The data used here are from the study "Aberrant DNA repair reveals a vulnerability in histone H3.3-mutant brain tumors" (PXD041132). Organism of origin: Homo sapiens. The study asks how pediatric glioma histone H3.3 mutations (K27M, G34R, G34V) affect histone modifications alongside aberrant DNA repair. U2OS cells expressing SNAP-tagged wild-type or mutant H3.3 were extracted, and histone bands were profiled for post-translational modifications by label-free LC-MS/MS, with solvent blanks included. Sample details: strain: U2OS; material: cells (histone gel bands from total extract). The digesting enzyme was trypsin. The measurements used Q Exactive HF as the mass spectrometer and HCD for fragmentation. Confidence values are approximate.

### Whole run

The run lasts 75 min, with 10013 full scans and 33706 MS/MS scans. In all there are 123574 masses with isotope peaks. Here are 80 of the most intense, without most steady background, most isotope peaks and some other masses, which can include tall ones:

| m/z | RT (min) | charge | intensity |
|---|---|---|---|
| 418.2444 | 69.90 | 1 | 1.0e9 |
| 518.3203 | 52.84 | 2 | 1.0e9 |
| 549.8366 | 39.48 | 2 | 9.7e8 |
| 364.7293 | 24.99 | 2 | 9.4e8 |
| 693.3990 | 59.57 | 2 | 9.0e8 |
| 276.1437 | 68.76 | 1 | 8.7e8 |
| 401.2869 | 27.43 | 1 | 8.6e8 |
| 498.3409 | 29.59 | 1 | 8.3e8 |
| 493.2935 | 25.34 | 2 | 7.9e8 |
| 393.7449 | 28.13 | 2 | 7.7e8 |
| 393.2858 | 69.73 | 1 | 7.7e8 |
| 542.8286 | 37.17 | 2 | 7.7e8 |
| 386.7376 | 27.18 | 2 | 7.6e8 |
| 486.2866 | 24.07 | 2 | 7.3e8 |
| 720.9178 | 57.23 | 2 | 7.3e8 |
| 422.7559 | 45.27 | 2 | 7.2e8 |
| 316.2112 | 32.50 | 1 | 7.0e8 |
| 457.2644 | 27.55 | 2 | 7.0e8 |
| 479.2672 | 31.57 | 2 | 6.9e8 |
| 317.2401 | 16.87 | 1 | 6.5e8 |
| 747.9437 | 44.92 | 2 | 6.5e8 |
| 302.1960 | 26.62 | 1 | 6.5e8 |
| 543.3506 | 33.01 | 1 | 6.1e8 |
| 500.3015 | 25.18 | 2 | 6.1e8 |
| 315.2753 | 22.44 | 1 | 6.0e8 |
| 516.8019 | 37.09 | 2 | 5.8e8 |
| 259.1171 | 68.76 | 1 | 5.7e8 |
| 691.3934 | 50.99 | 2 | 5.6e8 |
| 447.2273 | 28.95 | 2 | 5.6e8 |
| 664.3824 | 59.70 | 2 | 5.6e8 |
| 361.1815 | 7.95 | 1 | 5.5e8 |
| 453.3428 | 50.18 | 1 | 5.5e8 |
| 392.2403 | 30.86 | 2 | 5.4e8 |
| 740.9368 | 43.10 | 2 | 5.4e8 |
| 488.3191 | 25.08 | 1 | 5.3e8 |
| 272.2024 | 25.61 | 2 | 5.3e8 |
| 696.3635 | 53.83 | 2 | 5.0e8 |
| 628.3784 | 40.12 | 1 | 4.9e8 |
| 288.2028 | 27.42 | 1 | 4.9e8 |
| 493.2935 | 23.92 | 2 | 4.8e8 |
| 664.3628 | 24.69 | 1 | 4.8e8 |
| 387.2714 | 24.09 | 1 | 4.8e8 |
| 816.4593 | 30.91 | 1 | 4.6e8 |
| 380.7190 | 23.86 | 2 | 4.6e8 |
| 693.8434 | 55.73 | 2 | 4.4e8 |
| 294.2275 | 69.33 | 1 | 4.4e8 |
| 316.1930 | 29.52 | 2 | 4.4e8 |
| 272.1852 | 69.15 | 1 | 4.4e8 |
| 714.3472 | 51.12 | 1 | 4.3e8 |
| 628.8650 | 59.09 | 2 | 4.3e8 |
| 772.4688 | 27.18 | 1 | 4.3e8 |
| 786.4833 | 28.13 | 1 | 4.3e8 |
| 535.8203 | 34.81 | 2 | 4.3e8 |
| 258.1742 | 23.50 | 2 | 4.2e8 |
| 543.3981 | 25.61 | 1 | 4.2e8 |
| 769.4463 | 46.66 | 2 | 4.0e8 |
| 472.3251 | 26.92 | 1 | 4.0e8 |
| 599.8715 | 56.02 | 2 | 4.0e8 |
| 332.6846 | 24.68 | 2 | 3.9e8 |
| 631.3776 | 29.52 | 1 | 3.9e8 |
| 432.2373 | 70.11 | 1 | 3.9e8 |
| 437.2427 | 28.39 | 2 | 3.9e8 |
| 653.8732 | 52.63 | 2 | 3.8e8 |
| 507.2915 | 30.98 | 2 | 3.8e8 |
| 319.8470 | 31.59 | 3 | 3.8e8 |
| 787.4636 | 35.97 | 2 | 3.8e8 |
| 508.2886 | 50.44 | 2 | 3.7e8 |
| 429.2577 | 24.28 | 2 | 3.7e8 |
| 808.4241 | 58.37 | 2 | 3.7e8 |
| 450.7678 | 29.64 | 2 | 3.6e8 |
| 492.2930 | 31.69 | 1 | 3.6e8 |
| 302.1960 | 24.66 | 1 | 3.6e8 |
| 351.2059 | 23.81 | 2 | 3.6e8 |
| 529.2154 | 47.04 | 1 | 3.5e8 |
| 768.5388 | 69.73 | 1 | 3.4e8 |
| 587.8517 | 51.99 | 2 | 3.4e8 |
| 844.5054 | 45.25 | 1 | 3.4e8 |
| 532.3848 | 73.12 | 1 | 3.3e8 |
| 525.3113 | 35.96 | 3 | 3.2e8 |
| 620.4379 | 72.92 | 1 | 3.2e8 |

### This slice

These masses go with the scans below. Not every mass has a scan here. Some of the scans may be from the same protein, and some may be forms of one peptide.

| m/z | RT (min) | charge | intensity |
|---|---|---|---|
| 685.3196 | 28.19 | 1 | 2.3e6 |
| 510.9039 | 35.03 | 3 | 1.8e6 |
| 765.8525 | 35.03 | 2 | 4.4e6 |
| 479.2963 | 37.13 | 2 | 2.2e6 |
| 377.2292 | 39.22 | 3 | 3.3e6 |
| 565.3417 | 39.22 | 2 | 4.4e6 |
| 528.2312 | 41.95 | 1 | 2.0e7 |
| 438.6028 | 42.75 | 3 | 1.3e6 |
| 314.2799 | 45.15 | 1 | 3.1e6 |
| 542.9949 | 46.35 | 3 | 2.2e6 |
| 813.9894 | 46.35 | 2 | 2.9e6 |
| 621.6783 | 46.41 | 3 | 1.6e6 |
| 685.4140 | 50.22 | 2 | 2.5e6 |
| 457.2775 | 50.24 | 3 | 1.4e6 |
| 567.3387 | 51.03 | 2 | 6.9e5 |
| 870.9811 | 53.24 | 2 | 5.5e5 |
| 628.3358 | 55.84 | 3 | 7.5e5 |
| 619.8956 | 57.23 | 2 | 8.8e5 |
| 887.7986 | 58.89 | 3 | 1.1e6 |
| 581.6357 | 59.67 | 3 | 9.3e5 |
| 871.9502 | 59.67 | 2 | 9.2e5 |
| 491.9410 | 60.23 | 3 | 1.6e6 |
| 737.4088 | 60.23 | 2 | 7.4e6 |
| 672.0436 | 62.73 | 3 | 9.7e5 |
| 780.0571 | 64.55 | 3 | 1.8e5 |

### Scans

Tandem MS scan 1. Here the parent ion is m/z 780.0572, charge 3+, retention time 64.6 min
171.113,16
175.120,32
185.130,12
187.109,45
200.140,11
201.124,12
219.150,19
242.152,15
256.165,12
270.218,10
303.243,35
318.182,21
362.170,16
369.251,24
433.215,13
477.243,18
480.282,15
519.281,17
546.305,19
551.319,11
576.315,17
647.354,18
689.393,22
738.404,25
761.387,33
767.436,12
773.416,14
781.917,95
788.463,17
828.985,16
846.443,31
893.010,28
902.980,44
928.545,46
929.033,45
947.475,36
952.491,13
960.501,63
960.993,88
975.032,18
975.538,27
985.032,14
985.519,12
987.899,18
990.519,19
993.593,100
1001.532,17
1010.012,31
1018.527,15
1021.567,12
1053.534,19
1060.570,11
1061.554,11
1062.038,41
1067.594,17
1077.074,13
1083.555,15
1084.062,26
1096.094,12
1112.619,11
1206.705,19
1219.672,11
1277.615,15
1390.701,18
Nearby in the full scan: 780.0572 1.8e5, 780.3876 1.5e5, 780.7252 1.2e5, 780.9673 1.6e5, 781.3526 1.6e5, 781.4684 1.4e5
Peptide: DVSDEK(prop)LRDYIWNTLNSGR via the M+1 peak (prob. 0.90)
Source protein: Citrate synthase, mitochondrial (CS, O75390)
Peak annotations:
175.12 y1+
187.11 a2+
433.22 y4+
546.31 y5+
647.35 y6+
761.39 y7+
947.48 y8+
952.49 y15-NH3++
960.99 y15++
1010.01 b16++
1018.53 y16++
1053.53 y17-NH3++
1060.57 y9+
1062.04 y17++
1277.62 b10+
1390.70 b11+

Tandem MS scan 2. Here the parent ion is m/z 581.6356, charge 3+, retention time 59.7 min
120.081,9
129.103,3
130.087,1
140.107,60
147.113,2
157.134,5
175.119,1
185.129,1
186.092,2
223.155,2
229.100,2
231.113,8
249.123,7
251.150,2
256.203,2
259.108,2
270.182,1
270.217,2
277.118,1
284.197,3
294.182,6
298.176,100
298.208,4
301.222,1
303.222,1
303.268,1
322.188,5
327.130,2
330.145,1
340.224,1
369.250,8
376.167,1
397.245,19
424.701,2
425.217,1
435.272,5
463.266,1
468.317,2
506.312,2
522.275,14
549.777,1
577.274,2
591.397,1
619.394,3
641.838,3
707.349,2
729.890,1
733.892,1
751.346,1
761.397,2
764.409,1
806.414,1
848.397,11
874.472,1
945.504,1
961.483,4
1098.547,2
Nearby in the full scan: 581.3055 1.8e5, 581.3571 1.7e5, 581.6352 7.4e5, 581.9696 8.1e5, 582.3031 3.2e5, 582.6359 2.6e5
Peptide: EFALK(prop)HLPNDPMFK (prob. 0.90)
Source protein: Citrate synthase, mitochondrial (CS, O75390)
Peak annotations:
120.08 immonium F
129.10 y1-H2O+
130.09 y1-NH3+
147.11 y1+
249.12 a2+
259.11 b2-H2O+
277.12 b2+
294.18 y2+
327.13 internal PND
330.15 b3-H2O+
369.25 internal ALK(prop)
376.17 internal PMF
424.70 y7++
425.22 y3+
435.27 internal LK(prop)H
506.31 internal ALK(prop)H
522.28 y4+
549.78 y9++
641.84 y10++
733.89 y12++
751.35 y6+
764.41 b6-H2O+
848.40 y7+
961.48 y8+
1098.55 y9+

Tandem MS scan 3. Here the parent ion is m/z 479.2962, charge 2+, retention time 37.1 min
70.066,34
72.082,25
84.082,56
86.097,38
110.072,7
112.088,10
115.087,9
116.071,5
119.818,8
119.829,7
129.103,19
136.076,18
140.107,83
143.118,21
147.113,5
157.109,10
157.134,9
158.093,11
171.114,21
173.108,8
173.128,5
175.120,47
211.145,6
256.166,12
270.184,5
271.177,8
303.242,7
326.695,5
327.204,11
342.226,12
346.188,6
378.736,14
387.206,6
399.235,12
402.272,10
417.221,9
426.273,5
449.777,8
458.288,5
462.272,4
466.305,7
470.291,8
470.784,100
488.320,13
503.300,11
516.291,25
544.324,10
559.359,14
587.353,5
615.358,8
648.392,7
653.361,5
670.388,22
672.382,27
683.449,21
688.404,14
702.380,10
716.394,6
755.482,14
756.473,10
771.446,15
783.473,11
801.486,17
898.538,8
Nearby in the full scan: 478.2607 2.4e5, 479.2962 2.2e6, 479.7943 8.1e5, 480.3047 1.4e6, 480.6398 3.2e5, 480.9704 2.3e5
Peptide: RLESK(prop)IR (prob. 0.90)
Source protein: Keratin, type I cytoskeletal 18 (KRT18, P05783) (or a close relative)
Peak annotations:
86.10 immonium L/I
112.09 immonium R-NH3
157.11 y1-H2O+
158.09 y1-NH3+
175.12 y1+
271.18 y2-NH3+
326.70 b5-H2O++
399.24 b3+
470.29 prec-H2O++
470.78 prec-NH3++
559.36 y4+
653.36 b5-NH3+
670.39 b5+
688.40 y5+
755.48 a6+
783.47 b6+
801.49 y6+

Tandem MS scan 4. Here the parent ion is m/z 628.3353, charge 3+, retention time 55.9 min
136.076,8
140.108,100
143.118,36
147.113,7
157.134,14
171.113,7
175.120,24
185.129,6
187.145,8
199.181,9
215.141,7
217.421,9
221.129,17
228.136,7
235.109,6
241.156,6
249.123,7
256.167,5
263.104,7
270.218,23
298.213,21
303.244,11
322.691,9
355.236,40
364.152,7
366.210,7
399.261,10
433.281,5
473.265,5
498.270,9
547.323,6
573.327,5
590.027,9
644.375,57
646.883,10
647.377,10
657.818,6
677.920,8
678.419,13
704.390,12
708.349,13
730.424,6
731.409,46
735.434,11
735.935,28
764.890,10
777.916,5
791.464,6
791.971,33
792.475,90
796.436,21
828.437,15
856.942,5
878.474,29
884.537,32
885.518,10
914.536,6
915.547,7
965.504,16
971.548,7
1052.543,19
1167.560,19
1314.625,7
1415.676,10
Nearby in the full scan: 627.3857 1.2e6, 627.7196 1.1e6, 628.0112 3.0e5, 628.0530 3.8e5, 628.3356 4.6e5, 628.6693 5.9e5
Peptide: GLK(prop)LTFDSSFSPNTGKK (prob. 0.90)
Source protein: Non-selective voltage-gated ion channel VDAC1 (VDAC1, P21796)
Peak annotations:
143.12 a2+
147.11 y1+
171.11 b2+
322.69 y6++
355.24 b3+
364.15 internal TFD
366.21 y7++
399.26 internal K(prop)LT
433.28 y4+
498.27 internal PNTGK
547.32 y5+
644.38 y6+
657.82 y12++
708.35 y13++
731.41 y7+
764.89 y14++
856.94 y15++
878.47 y8+
965.50 y9+
1052.54 y10+
1167.56 y11+
1314.63 y12+
1415.68 y13+

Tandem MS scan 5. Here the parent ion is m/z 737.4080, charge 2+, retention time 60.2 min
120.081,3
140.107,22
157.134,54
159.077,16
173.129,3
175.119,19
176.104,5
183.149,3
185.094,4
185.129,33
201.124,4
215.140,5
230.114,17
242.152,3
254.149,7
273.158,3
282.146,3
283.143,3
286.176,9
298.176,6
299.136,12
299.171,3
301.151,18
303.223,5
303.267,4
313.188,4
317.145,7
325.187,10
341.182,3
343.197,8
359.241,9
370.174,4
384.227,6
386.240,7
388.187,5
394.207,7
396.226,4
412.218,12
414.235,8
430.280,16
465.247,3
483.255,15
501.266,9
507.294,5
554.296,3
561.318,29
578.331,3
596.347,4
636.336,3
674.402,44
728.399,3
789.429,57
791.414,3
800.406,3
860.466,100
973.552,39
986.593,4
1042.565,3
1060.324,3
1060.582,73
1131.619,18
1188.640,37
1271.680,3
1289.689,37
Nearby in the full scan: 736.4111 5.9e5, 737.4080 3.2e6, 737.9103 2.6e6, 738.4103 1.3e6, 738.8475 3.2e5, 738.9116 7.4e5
Peptide: AITGASLADIMAK(prop)R (prob. 0.90)
Source protein: Large ribosomal subunit protein eL24 (RPL24, P83731)
Peak annotations:
157.13 a2+
159.08 internal TG
173.13 internal SL-CO
175.12 y1+
185.13 b2+
201.12 internal SL
215.14 internal IT
230.11 internal TGA
286.18 b3+
317.15 internal TGAS
325.19 b4-H2O+
343.20 b4+
359.24 y2+
386.24 a5+
396.23 b5-H2O+
414.24 b5+
430.28 y3+
483.26 b6-H2O+
501.27 b6+
561.32 y4+
674.40 y5+
728.40 prec-H2O++
789.43 y6+
860.47 y7+
973.55 y8+
1042.57 y9-H2O+
1060.58 y9+
1131.62 y10+
1188.64 y11+
1271.68 y12-H2O+
1289.69 y12+

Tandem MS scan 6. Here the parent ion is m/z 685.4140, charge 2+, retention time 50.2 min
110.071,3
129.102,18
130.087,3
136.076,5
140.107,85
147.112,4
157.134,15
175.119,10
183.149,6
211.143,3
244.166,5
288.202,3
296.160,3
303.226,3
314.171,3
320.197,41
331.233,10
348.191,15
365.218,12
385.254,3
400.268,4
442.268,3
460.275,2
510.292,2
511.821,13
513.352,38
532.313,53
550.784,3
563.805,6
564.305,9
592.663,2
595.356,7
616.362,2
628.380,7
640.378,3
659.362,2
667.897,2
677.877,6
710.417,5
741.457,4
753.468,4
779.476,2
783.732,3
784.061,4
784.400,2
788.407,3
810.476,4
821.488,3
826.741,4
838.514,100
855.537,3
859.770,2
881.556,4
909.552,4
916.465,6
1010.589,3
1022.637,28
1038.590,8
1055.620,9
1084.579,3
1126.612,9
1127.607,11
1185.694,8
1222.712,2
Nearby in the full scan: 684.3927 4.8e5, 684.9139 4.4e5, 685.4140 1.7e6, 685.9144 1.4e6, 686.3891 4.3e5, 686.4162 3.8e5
Peptide: K(prop)YK(prop)PLDLRPK (prob. 0.90)
Source protein: Large ribosomal subunit protein uL29 (RPL35, P42766)
Peak annotations:
129.10 y1-H2O+
130.09 y1-NH3+
136.08 immonium Y
147.11 y1+
157.13 a1+
183.15 internal PL-CO
211.14 internal PL
244.17 y2+
320.20 a2+
348.19 b2+
400.27 y3+
510.29 internal K(prop)PLD
511.82 y8++
513.35 y4+
532.31 b3+
595.36 internal PLDLR
628.38 y5+
741.46 y6+
821.49 y7-NH3+
838.51 y7+
1022.64 y8+
1185.69 y9+

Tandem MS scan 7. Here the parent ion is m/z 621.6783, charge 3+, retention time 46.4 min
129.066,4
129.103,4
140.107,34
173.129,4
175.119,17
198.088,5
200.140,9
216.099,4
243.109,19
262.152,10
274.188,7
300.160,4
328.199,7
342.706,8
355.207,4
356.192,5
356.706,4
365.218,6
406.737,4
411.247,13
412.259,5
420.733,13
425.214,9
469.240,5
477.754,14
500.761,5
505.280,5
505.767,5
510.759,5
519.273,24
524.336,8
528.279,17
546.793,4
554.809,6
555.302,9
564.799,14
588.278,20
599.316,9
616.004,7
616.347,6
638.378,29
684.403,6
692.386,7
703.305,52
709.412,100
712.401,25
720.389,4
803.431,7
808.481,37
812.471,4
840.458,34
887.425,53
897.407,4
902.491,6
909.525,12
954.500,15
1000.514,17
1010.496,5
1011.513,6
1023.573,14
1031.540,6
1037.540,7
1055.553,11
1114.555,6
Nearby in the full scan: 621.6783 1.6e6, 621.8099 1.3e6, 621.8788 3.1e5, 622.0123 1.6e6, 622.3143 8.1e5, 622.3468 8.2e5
Peptide: K(prop)ERELQNTVANLHVR (prob. 0.55) or (prop)-KERELQNTVANLHVR (prob. 0.30)
Source protein: Secretory carrier-associated membrane protein 2 (SCAMP2, O15127)
Peak annotations for the first candidate:
175.12 y1+
198.09 internal NT-H2O
216.10 internal NT
243.11 internal QN
274.19 y2+
300.16 b4++
355.21 y6++
356.19 internal LQN
356.71 b5++
411.25 y3+
420.73 b6++
469.24 b7-NH3++
477.75 b7++
519.27 b8-H2O++
524.34 y4+
528.28 b8++
599.32 b4+
616.00 prec-NH3+++
638.38 y5+
684.40 a5+
692.39 y6-NH3+
709.41 y6+
712.40 b5+
808.48 y7+
840.46 b6+
909.53 y8+
954.50 b7+
1023.57 y9+
1037.54 b8-H2O+
1055.55 b8+

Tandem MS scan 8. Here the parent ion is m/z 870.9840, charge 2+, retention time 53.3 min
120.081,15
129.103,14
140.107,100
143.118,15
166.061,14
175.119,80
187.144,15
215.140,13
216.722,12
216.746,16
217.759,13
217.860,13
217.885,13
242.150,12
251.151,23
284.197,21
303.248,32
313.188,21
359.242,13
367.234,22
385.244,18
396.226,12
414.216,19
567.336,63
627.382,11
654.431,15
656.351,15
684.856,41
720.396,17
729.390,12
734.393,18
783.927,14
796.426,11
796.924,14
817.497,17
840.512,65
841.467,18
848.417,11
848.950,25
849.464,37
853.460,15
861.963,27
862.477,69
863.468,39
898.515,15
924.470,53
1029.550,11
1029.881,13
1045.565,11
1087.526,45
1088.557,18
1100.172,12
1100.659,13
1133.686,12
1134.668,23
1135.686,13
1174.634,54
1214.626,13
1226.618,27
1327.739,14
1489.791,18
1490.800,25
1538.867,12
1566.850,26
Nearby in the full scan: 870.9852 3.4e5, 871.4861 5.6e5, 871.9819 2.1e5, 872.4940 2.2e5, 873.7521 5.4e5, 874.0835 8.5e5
Peptide: GLLTIRYPMEHGVVR (prob. 0.99)
Source protein: Beta-centractin (ACTR1B, P42025)
Peak annotations:
143.12 a2+
175.12 y1+
187.14 internal LT-CO
215.14 internal LT
284.20 b3+
367.23 b4-H2O+
385.24 b4+
414.22 y7++
567.34 y5+
654.43 b6+
656.35 b11++
684.86 b12++
729.39 y12++
734.39 b13++
783.93 b14++
817.50 b7+
862.48 prec-NH3++
924.47 y8+
1087.53 y9+
1174.63 b10+
1226.62 y10-NH3+
1566.85 b14+

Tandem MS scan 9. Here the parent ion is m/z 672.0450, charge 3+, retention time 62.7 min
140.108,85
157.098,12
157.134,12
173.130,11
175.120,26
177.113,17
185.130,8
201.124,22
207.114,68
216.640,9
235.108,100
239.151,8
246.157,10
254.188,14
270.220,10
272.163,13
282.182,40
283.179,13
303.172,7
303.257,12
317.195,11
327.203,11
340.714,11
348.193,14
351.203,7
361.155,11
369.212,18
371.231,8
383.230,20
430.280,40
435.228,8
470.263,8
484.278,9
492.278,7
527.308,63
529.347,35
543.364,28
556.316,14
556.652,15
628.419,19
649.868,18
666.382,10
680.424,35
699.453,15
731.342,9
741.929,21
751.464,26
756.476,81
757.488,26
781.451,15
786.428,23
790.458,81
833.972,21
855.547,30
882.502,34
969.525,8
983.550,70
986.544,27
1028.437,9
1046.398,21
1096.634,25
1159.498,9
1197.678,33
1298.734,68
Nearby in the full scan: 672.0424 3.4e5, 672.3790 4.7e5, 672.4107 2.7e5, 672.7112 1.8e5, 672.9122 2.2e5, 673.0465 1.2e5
Peptide: YALSPK(prop)TTITMAHLLAAR (prob. 0.90)
Source protein: Protein FAM98B (FAM98B, Q52LJ0)
Peak annotations:
157.13 internal AL-CO
173.13 internal LS-CO
175.12 y1+
185.13 internal AL
201.12 internal LS
207.11 a2+
235.11 b2+
246.16 y2+
254.19 internal PK(prop)-CO
272.16 internal ALS
282.18 internal PK(prop)
317.20 y3+
340.71 y6++
348.19 b3+
351.20 internal SPK(prop)-H2O
369.21 internal SPK(prop)
383.23 internal PK(prop)T
430.28 y4+
435.23 b4+
470.26 internal SPK(prop)T
484.28 internal PK(prop)TT
492.28 y9++
543.36 y5+
556.32 y15+++
556.65 y15+++ isotope
649.87 y12++
680.42 y6+
741.93 y13++
751.46 y7+
781.45 y14-H2O++
790.46 y14++
833.97 y15++
882.50 y8+
983.55 y9+
1096.63 y10+
1197.68 y11+
1298.73 y12+

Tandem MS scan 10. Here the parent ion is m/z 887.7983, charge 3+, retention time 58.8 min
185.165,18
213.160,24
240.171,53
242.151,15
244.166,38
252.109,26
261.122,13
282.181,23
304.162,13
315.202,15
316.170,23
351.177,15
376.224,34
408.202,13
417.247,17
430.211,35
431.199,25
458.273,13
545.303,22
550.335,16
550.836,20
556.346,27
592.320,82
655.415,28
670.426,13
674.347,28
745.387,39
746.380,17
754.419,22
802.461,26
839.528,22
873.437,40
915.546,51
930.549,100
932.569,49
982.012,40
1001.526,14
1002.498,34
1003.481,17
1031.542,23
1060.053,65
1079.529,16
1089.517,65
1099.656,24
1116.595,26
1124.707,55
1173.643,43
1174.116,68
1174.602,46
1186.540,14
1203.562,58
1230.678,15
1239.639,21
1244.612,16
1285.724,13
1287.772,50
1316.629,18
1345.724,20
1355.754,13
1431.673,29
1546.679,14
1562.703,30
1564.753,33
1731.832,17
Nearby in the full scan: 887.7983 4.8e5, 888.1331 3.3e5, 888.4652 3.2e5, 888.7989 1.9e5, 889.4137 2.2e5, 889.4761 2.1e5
Peptide: NHVGK(prop)PLLK(prop)MDLNSEQAEQLER (prob. 0.90)
Source protein: Protein FAM98B (FAM98B, Q52LJ0)
Peak annotations:
252.11 b2+
304.16 y2+
351.18 b3+
408.20 b4+
417.25 y3+
431.20 internal K(prop)MD
458.27 b8++
545.30 y4+
550.34 b9++
550.84 b9++ isotope
592.32 b5+
674.35 y5+
745.39 y6+
754.42 internal PLLK(prop)MD
802.46 b7+
873.44 y7+
915.55 b8+
1002.50 y8+
1089.52 y9+
1099.66 b9+
1186.54 y10-NH3+
1203.56 y10+
1316.63 y11+
1345.72 b11+
1431.67 y12+
1562.70 y13+

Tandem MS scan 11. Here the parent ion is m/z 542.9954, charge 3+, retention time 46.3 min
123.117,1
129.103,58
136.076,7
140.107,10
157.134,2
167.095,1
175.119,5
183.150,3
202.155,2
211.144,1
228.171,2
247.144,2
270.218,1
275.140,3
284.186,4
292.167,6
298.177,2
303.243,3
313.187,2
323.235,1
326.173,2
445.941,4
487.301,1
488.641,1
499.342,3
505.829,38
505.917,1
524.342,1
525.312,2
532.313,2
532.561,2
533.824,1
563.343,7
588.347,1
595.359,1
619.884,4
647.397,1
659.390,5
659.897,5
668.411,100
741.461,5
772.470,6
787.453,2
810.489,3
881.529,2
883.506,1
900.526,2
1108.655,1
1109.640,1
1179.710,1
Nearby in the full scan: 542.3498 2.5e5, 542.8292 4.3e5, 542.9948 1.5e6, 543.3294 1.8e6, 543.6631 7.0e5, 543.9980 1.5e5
Peptide: YKPLDLRPK(prop)K(prop)TR (prob. 0.90)
Source protein: Large ribosomal subunit protein uL29 (RPL35, P42766)
Peak annotations:
136.08 immonium Y
175.12 y1+
183.15 internal PL-CO
211.14 internal PL
275.14 b2-NH3+
292.17 b2+
326.17 internal PLD
445.94 y10+++
488.64 y11+++
505.83 y7++
563.34 y8++
595.36 internal PLDLR
619.88 y9++
659.90 y10-NH3++
668.41 y10++
741.46 y5+
1108.66 y8-NH3+

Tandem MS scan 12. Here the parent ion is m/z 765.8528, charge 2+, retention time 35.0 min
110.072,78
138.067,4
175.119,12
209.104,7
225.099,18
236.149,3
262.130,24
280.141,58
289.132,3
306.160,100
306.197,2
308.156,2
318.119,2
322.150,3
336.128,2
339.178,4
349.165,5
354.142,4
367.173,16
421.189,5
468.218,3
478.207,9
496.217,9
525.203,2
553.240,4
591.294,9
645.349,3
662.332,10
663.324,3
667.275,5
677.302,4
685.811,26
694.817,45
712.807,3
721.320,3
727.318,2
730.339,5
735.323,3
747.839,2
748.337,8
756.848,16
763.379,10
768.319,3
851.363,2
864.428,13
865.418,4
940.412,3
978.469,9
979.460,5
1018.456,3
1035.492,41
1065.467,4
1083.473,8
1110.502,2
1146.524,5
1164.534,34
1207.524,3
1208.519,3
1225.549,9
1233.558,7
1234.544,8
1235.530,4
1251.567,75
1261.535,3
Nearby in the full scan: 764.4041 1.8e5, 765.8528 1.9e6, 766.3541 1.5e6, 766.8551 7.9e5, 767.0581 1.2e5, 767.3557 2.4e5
Peptide: AAHSEGNTTAGLDMR (prob. 0.99)
Source protein: T-complex protein 1 subunit beta (CCT2, P78371)
Peak annotations:
110.07 immonium H
175.12 y1+
209.10 internal AH
225.10 internal HS
262.13 b3-H2O+
280.14 b3+
289.13 y2-NH3+
306.16 y2+
339.18 a4+
349.17 b4-H2O+
354.14 internal HSE
367.17 b4+
421.19 y3+
478.21 b5-H2O+
496.22 b5+
553.24 b6+
591.29 y5+
662.33 y6+
667.28 b7+
685.81 y13-H2O++
694.82 y13++
730.34 y14++
756.85 prec-H2O++
763.38 y7+
851.36 b9-H2O+
864.43 y8+
940.41 b10+
978.47 y9+
1018.46 y10-NH3+
1035.49 y10+
1146.52 y11-H2O+
1164.53 y11+
1208.52 b13-NH3+
1225.55 b13+
1233.56 y12-H2O+
1234.54 y12-NH3+
1251.57 y12+

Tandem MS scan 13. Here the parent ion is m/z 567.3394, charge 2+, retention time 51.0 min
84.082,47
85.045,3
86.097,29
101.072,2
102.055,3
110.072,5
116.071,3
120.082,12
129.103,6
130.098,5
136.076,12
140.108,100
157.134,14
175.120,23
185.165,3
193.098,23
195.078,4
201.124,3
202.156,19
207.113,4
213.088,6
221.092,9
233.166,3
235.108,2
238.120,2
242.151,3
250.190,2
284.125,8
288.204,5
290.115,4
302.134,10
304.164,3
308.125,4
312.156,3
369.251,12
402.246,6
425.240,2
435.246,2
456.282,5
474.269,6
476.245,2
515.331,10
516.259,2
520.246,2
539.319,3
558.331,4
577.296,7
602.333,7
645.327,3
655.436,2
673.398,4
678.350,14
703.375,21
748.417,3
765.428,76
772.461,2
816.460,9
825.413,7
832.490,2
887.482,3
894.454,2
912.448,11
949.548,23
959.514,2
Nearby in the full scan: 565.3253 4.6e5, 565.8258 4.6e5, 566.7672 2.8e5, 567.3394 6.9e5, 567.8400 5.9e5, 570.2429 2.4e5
Peptide: K(prop)K(prop)SYLNIR (prob. 0.85)
Source protein: Exosome complex component RRP43 (EXOSC8, Q96B26)
Peak annotations:
86.10 immonium L/I
136.08 immonium Y
157.13 a1+
175.12 y1+
288.20 y2+
369.25 b2+
402.25 y3+
456.28 b3+
515.33 y4+
558.33 prec-H2O++
765.43 y6+
949.55 y7+

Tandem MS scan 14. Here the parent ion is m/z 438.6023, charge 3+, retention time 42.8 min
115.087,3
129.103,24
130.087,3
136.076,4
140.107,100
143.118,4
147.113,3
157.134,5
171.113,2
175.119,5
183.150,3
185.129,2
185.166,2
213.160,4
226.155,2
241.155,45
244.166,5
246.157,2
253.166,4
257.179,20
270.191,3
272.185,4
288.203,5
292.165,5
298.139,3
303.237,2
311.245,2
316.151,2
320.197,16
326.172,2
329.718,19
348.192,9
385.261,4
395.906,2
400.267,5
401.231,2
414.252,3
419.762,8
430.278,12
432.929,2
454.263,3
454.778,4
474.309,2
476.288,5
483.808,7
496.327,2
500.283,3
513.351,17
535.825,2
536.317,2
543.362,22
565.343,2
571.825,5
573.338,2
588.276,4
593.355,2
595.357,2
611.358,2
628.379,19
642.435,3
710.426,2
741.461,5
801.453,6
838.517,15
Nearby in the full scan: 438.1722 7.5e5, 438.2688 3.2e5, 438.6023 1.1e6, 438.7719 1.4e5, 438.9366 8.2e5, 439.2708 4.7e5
Against scan 6, this peptide measures about 56.03 Da lighter. The peaks in common include scan 6's b2+, y1+, y2+, y3+, y4+, y5+, y6+ and y7+. Moved by the same mass, divided by the ion's charge: that scan's b3+ to 476.29, y8++ to 483.81.
Peptide: K(prop)YKPLDLRPK (prob. 0.80) or (prop)-KYKPLDLRPK (prob. 0.10)
Source protein: Large ribosomal subunit protein uL29 (RPL35, P42766)
Peak annotations for the first candidate:
129.10 y1-H2O+
130.09 y1-NH3+
136.08 immonium Y
147.11 y1+
157.13 a1+
226.16 y2-H2O+
244.17 y2+
257.18 y4++
320.20 a2+
326.17 internal PLD
348.19 b2+
400.27 y3+
401.23 b6++
419.76 y7++
432.93 prec-NH3+++
454.26 internal KPLD
476.29 b3+
483.81 y8++
496.33 y4-NH3+
513.35 y4+
535.83 b8++
565.34 y9++
573.34 b4+
595.36 internal PLDLR
611.36 y5-NH3+
628.38 y5+
741.46 y6+
801.45 b6+
838.52 y7+

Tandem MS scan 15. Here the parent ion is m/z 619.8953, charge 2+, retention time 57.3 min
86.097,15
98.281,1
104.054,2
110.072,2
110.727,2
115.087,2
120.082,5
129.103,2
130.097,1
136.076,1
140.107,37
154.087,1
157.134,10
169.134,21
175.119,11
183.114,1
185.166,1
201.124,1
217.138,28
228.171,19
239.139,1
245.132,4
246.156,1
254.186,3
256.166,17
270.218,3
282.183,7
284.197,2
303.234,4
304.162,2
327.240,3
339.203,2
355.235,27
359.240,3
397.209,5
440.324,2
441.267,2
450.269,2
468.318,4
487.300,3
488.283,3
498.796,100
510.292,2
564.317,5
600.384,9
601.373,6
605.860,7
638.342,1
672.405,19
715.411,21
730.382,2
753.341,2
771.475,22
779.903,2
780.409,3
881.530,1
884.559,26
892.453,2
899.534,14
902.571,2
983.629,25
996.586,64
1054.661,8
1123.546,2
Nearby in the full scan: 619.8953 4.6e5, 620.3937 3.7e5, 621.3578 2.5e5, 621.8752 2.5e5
Peptide: K(prop)AVLVALK(prop)ER (prob. 0.85)
Source protein: Valine--tRNA ligase (VARS1, P26640)
Peak annotations:
86.10 immonium L/I
157.13 a1+
175.12 y1+
228.17 a2+
239.14 b2-NH3+
256.17 b2+
284.20 b5++
304.16 y2+
327.24 a3+
355.24 b3+
440.32 a4+
468.32 b4+
488.28 y3+
601.37 y4+
672.41 y5+
771.48 y6+
884.56 y7+
983.63 y8+
1054.66 y9+

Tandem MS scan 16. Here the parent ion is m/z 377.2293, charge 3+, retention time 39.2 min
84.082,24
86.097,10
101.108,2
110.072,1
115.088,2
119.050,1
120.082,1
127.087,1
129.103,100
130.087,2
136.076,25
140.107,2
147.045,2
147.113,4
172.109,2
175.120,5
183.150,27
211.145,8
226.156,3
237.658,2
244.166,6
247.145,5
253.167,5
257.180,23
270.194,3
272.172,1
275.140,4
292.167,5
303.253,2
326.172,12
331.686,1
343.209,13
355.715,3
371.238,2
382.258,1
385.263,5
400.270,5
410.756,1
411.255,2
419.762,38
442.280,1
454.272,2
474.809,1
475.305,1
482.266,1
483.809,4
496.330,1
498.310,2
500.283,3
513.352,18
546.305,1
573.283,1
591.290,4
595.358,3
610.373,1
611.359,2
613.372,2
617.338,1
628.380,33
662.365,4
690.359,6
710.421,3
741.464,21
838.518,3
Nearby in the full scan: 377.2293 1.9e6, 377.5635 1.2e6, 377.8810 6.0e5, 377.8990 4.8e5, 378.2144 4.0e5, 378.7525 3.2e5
Compared with scan 6, this peptide measures about 240.15 Da lighter. Shared peaks include scan 6's y1+, y2+, y3+, y4+, y5+, y6+ and y7+. Shifted by that mass: that scan's b3+ to 292.17 (b2+ here).
Peptide: YKPLDLRPK (prob. 0.99)
Source protein: Large ribosomal subunit protein uL29 (RPL35, P42766)
Peak annotations:
84.08 immonium K-NH3
86.10 immonium L/I
101.11 immonium K
129.10 y1-H2O+
130.09 y1-NH3+
136.08 immonium Y
147.11 y1+
183.15 internal PL-CO
211.15 internal PL
226.16 y2-H2O+
244.17 y2+
257.18 y4++
270.19 internal LR
275.14 b2-NH3+
292.17 b2+
326.17 internal PLD
371.24 y6++
382.26 y3-H2O+
400.27 y3+
410.76 y7-H2O++
419.76 y7++
474.81 y8-H2O++
483.81 y8++
496.33 y4-NH3+
513.35 y4+
595.36 internal PLDLR
610.37 y5-H2O+
611.36 y5-NH3+
628.38 y5+
741.46 y6+
838.52 y7+
Probable second peptide in the scan: FRAESVVPAR [z=3] - y1+ 175.12, y3+ 343.21, y4+ 442.28, b5+ 591.29, b6+ 690.36

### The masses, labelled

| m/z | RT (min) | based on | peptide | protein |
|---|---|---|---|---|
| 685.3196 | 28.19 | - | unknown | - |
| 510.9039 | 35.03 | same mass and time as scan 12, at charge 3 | AAHSEGNTTAGLDMR | CCT2 |
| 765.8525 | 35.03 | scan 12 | AAHSEGNTTAGLDMR | CCT2 |
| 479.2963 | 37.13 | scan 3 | RLESK(prop)IR | KRT18 (or a close relative) |
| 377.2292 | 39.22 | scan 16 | YKPLDLRPK | RPL35 |
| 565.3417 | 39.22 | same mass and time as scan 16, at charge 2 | YKPLDLRPK | RPL35 |
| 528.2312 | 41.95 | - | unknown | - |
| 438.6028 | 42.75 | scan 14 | K(prop)YKPLDLRPK (site uncertain) | RPL35 |
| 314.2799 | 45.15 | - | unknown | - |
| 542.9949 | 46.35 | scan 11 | YKPLDLRPK(prop)K(prop)TR | RPL35 |
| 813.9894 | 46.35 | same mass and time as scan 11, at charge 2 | YKPLDLRPK(prop)K(prop)TR | RPL35 |
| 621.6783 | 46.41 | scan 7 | K(prop)ERELQNTVANLHVR (site uncertain) | SCAMP2 |
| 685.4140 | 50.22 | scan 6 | K(prop)YK(prop)PLDLRPK | RPL35 |
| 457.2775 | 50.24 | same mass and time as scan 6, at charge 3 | K(prop)YK(prop)PLDLRPK | RPL35 |
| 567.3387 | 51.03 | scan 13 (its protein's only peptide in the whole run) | K(prop)K(prop)SYLNIR | EXOSC8 (rests on one peptide) |
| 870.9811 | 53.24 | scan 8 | GLLTIRYPMEHGVVR | ACTR1B |
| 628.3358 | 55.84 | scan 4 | GLK(prop)LTFDSSFSPNTGKK | VDAC1 |
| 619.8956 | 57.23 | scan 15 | K(prop)AVLVALK(prop)ER | VARS1 |
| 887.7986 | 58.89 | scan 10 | NHVGK(prop)PLLK(prop)MDLNSEQAEQLER | FAM98B |
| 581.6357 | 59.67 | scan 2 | EFALK(prop)HLPNDPMFK | CS |
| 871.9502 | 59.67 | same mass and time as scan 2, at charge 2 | EFALK(prop)HLPNDPMFK | CS |
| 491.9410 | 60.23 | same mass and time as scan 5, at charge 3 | AITGASLADIMAK(prop)R | RPL24 |
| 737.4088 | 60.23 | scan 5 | AITGASLADIMAK(prop)R | RPL24 |
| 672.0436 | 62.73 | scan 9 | YALSPK(prop)TTITMAHLLAAR | FAM98B |
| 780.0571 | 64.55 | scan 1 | DVSDEK(prop)LRDYIWNTLNSGR via the M+1 peak | CS |

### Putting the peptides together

- Scans 1 and 2: 2 peptides of Citrate synthase, mitochondrial (CS, O75390). These scans cover residues 322-340 and 362-375 of its 466 residues.
- Scans 6, 11, 14 and 16: 3 peptides of Large ribosomal subunit protein uL29 (RPL35, P42766). These scans cover residues 77-89 of its 123 residues.
- Scans 9 and 10: 2 peptides of Protein FAM98B (FAM98B, Q52LJ0). These scans cover residues 188-209 and 258-275 of its 433 residues.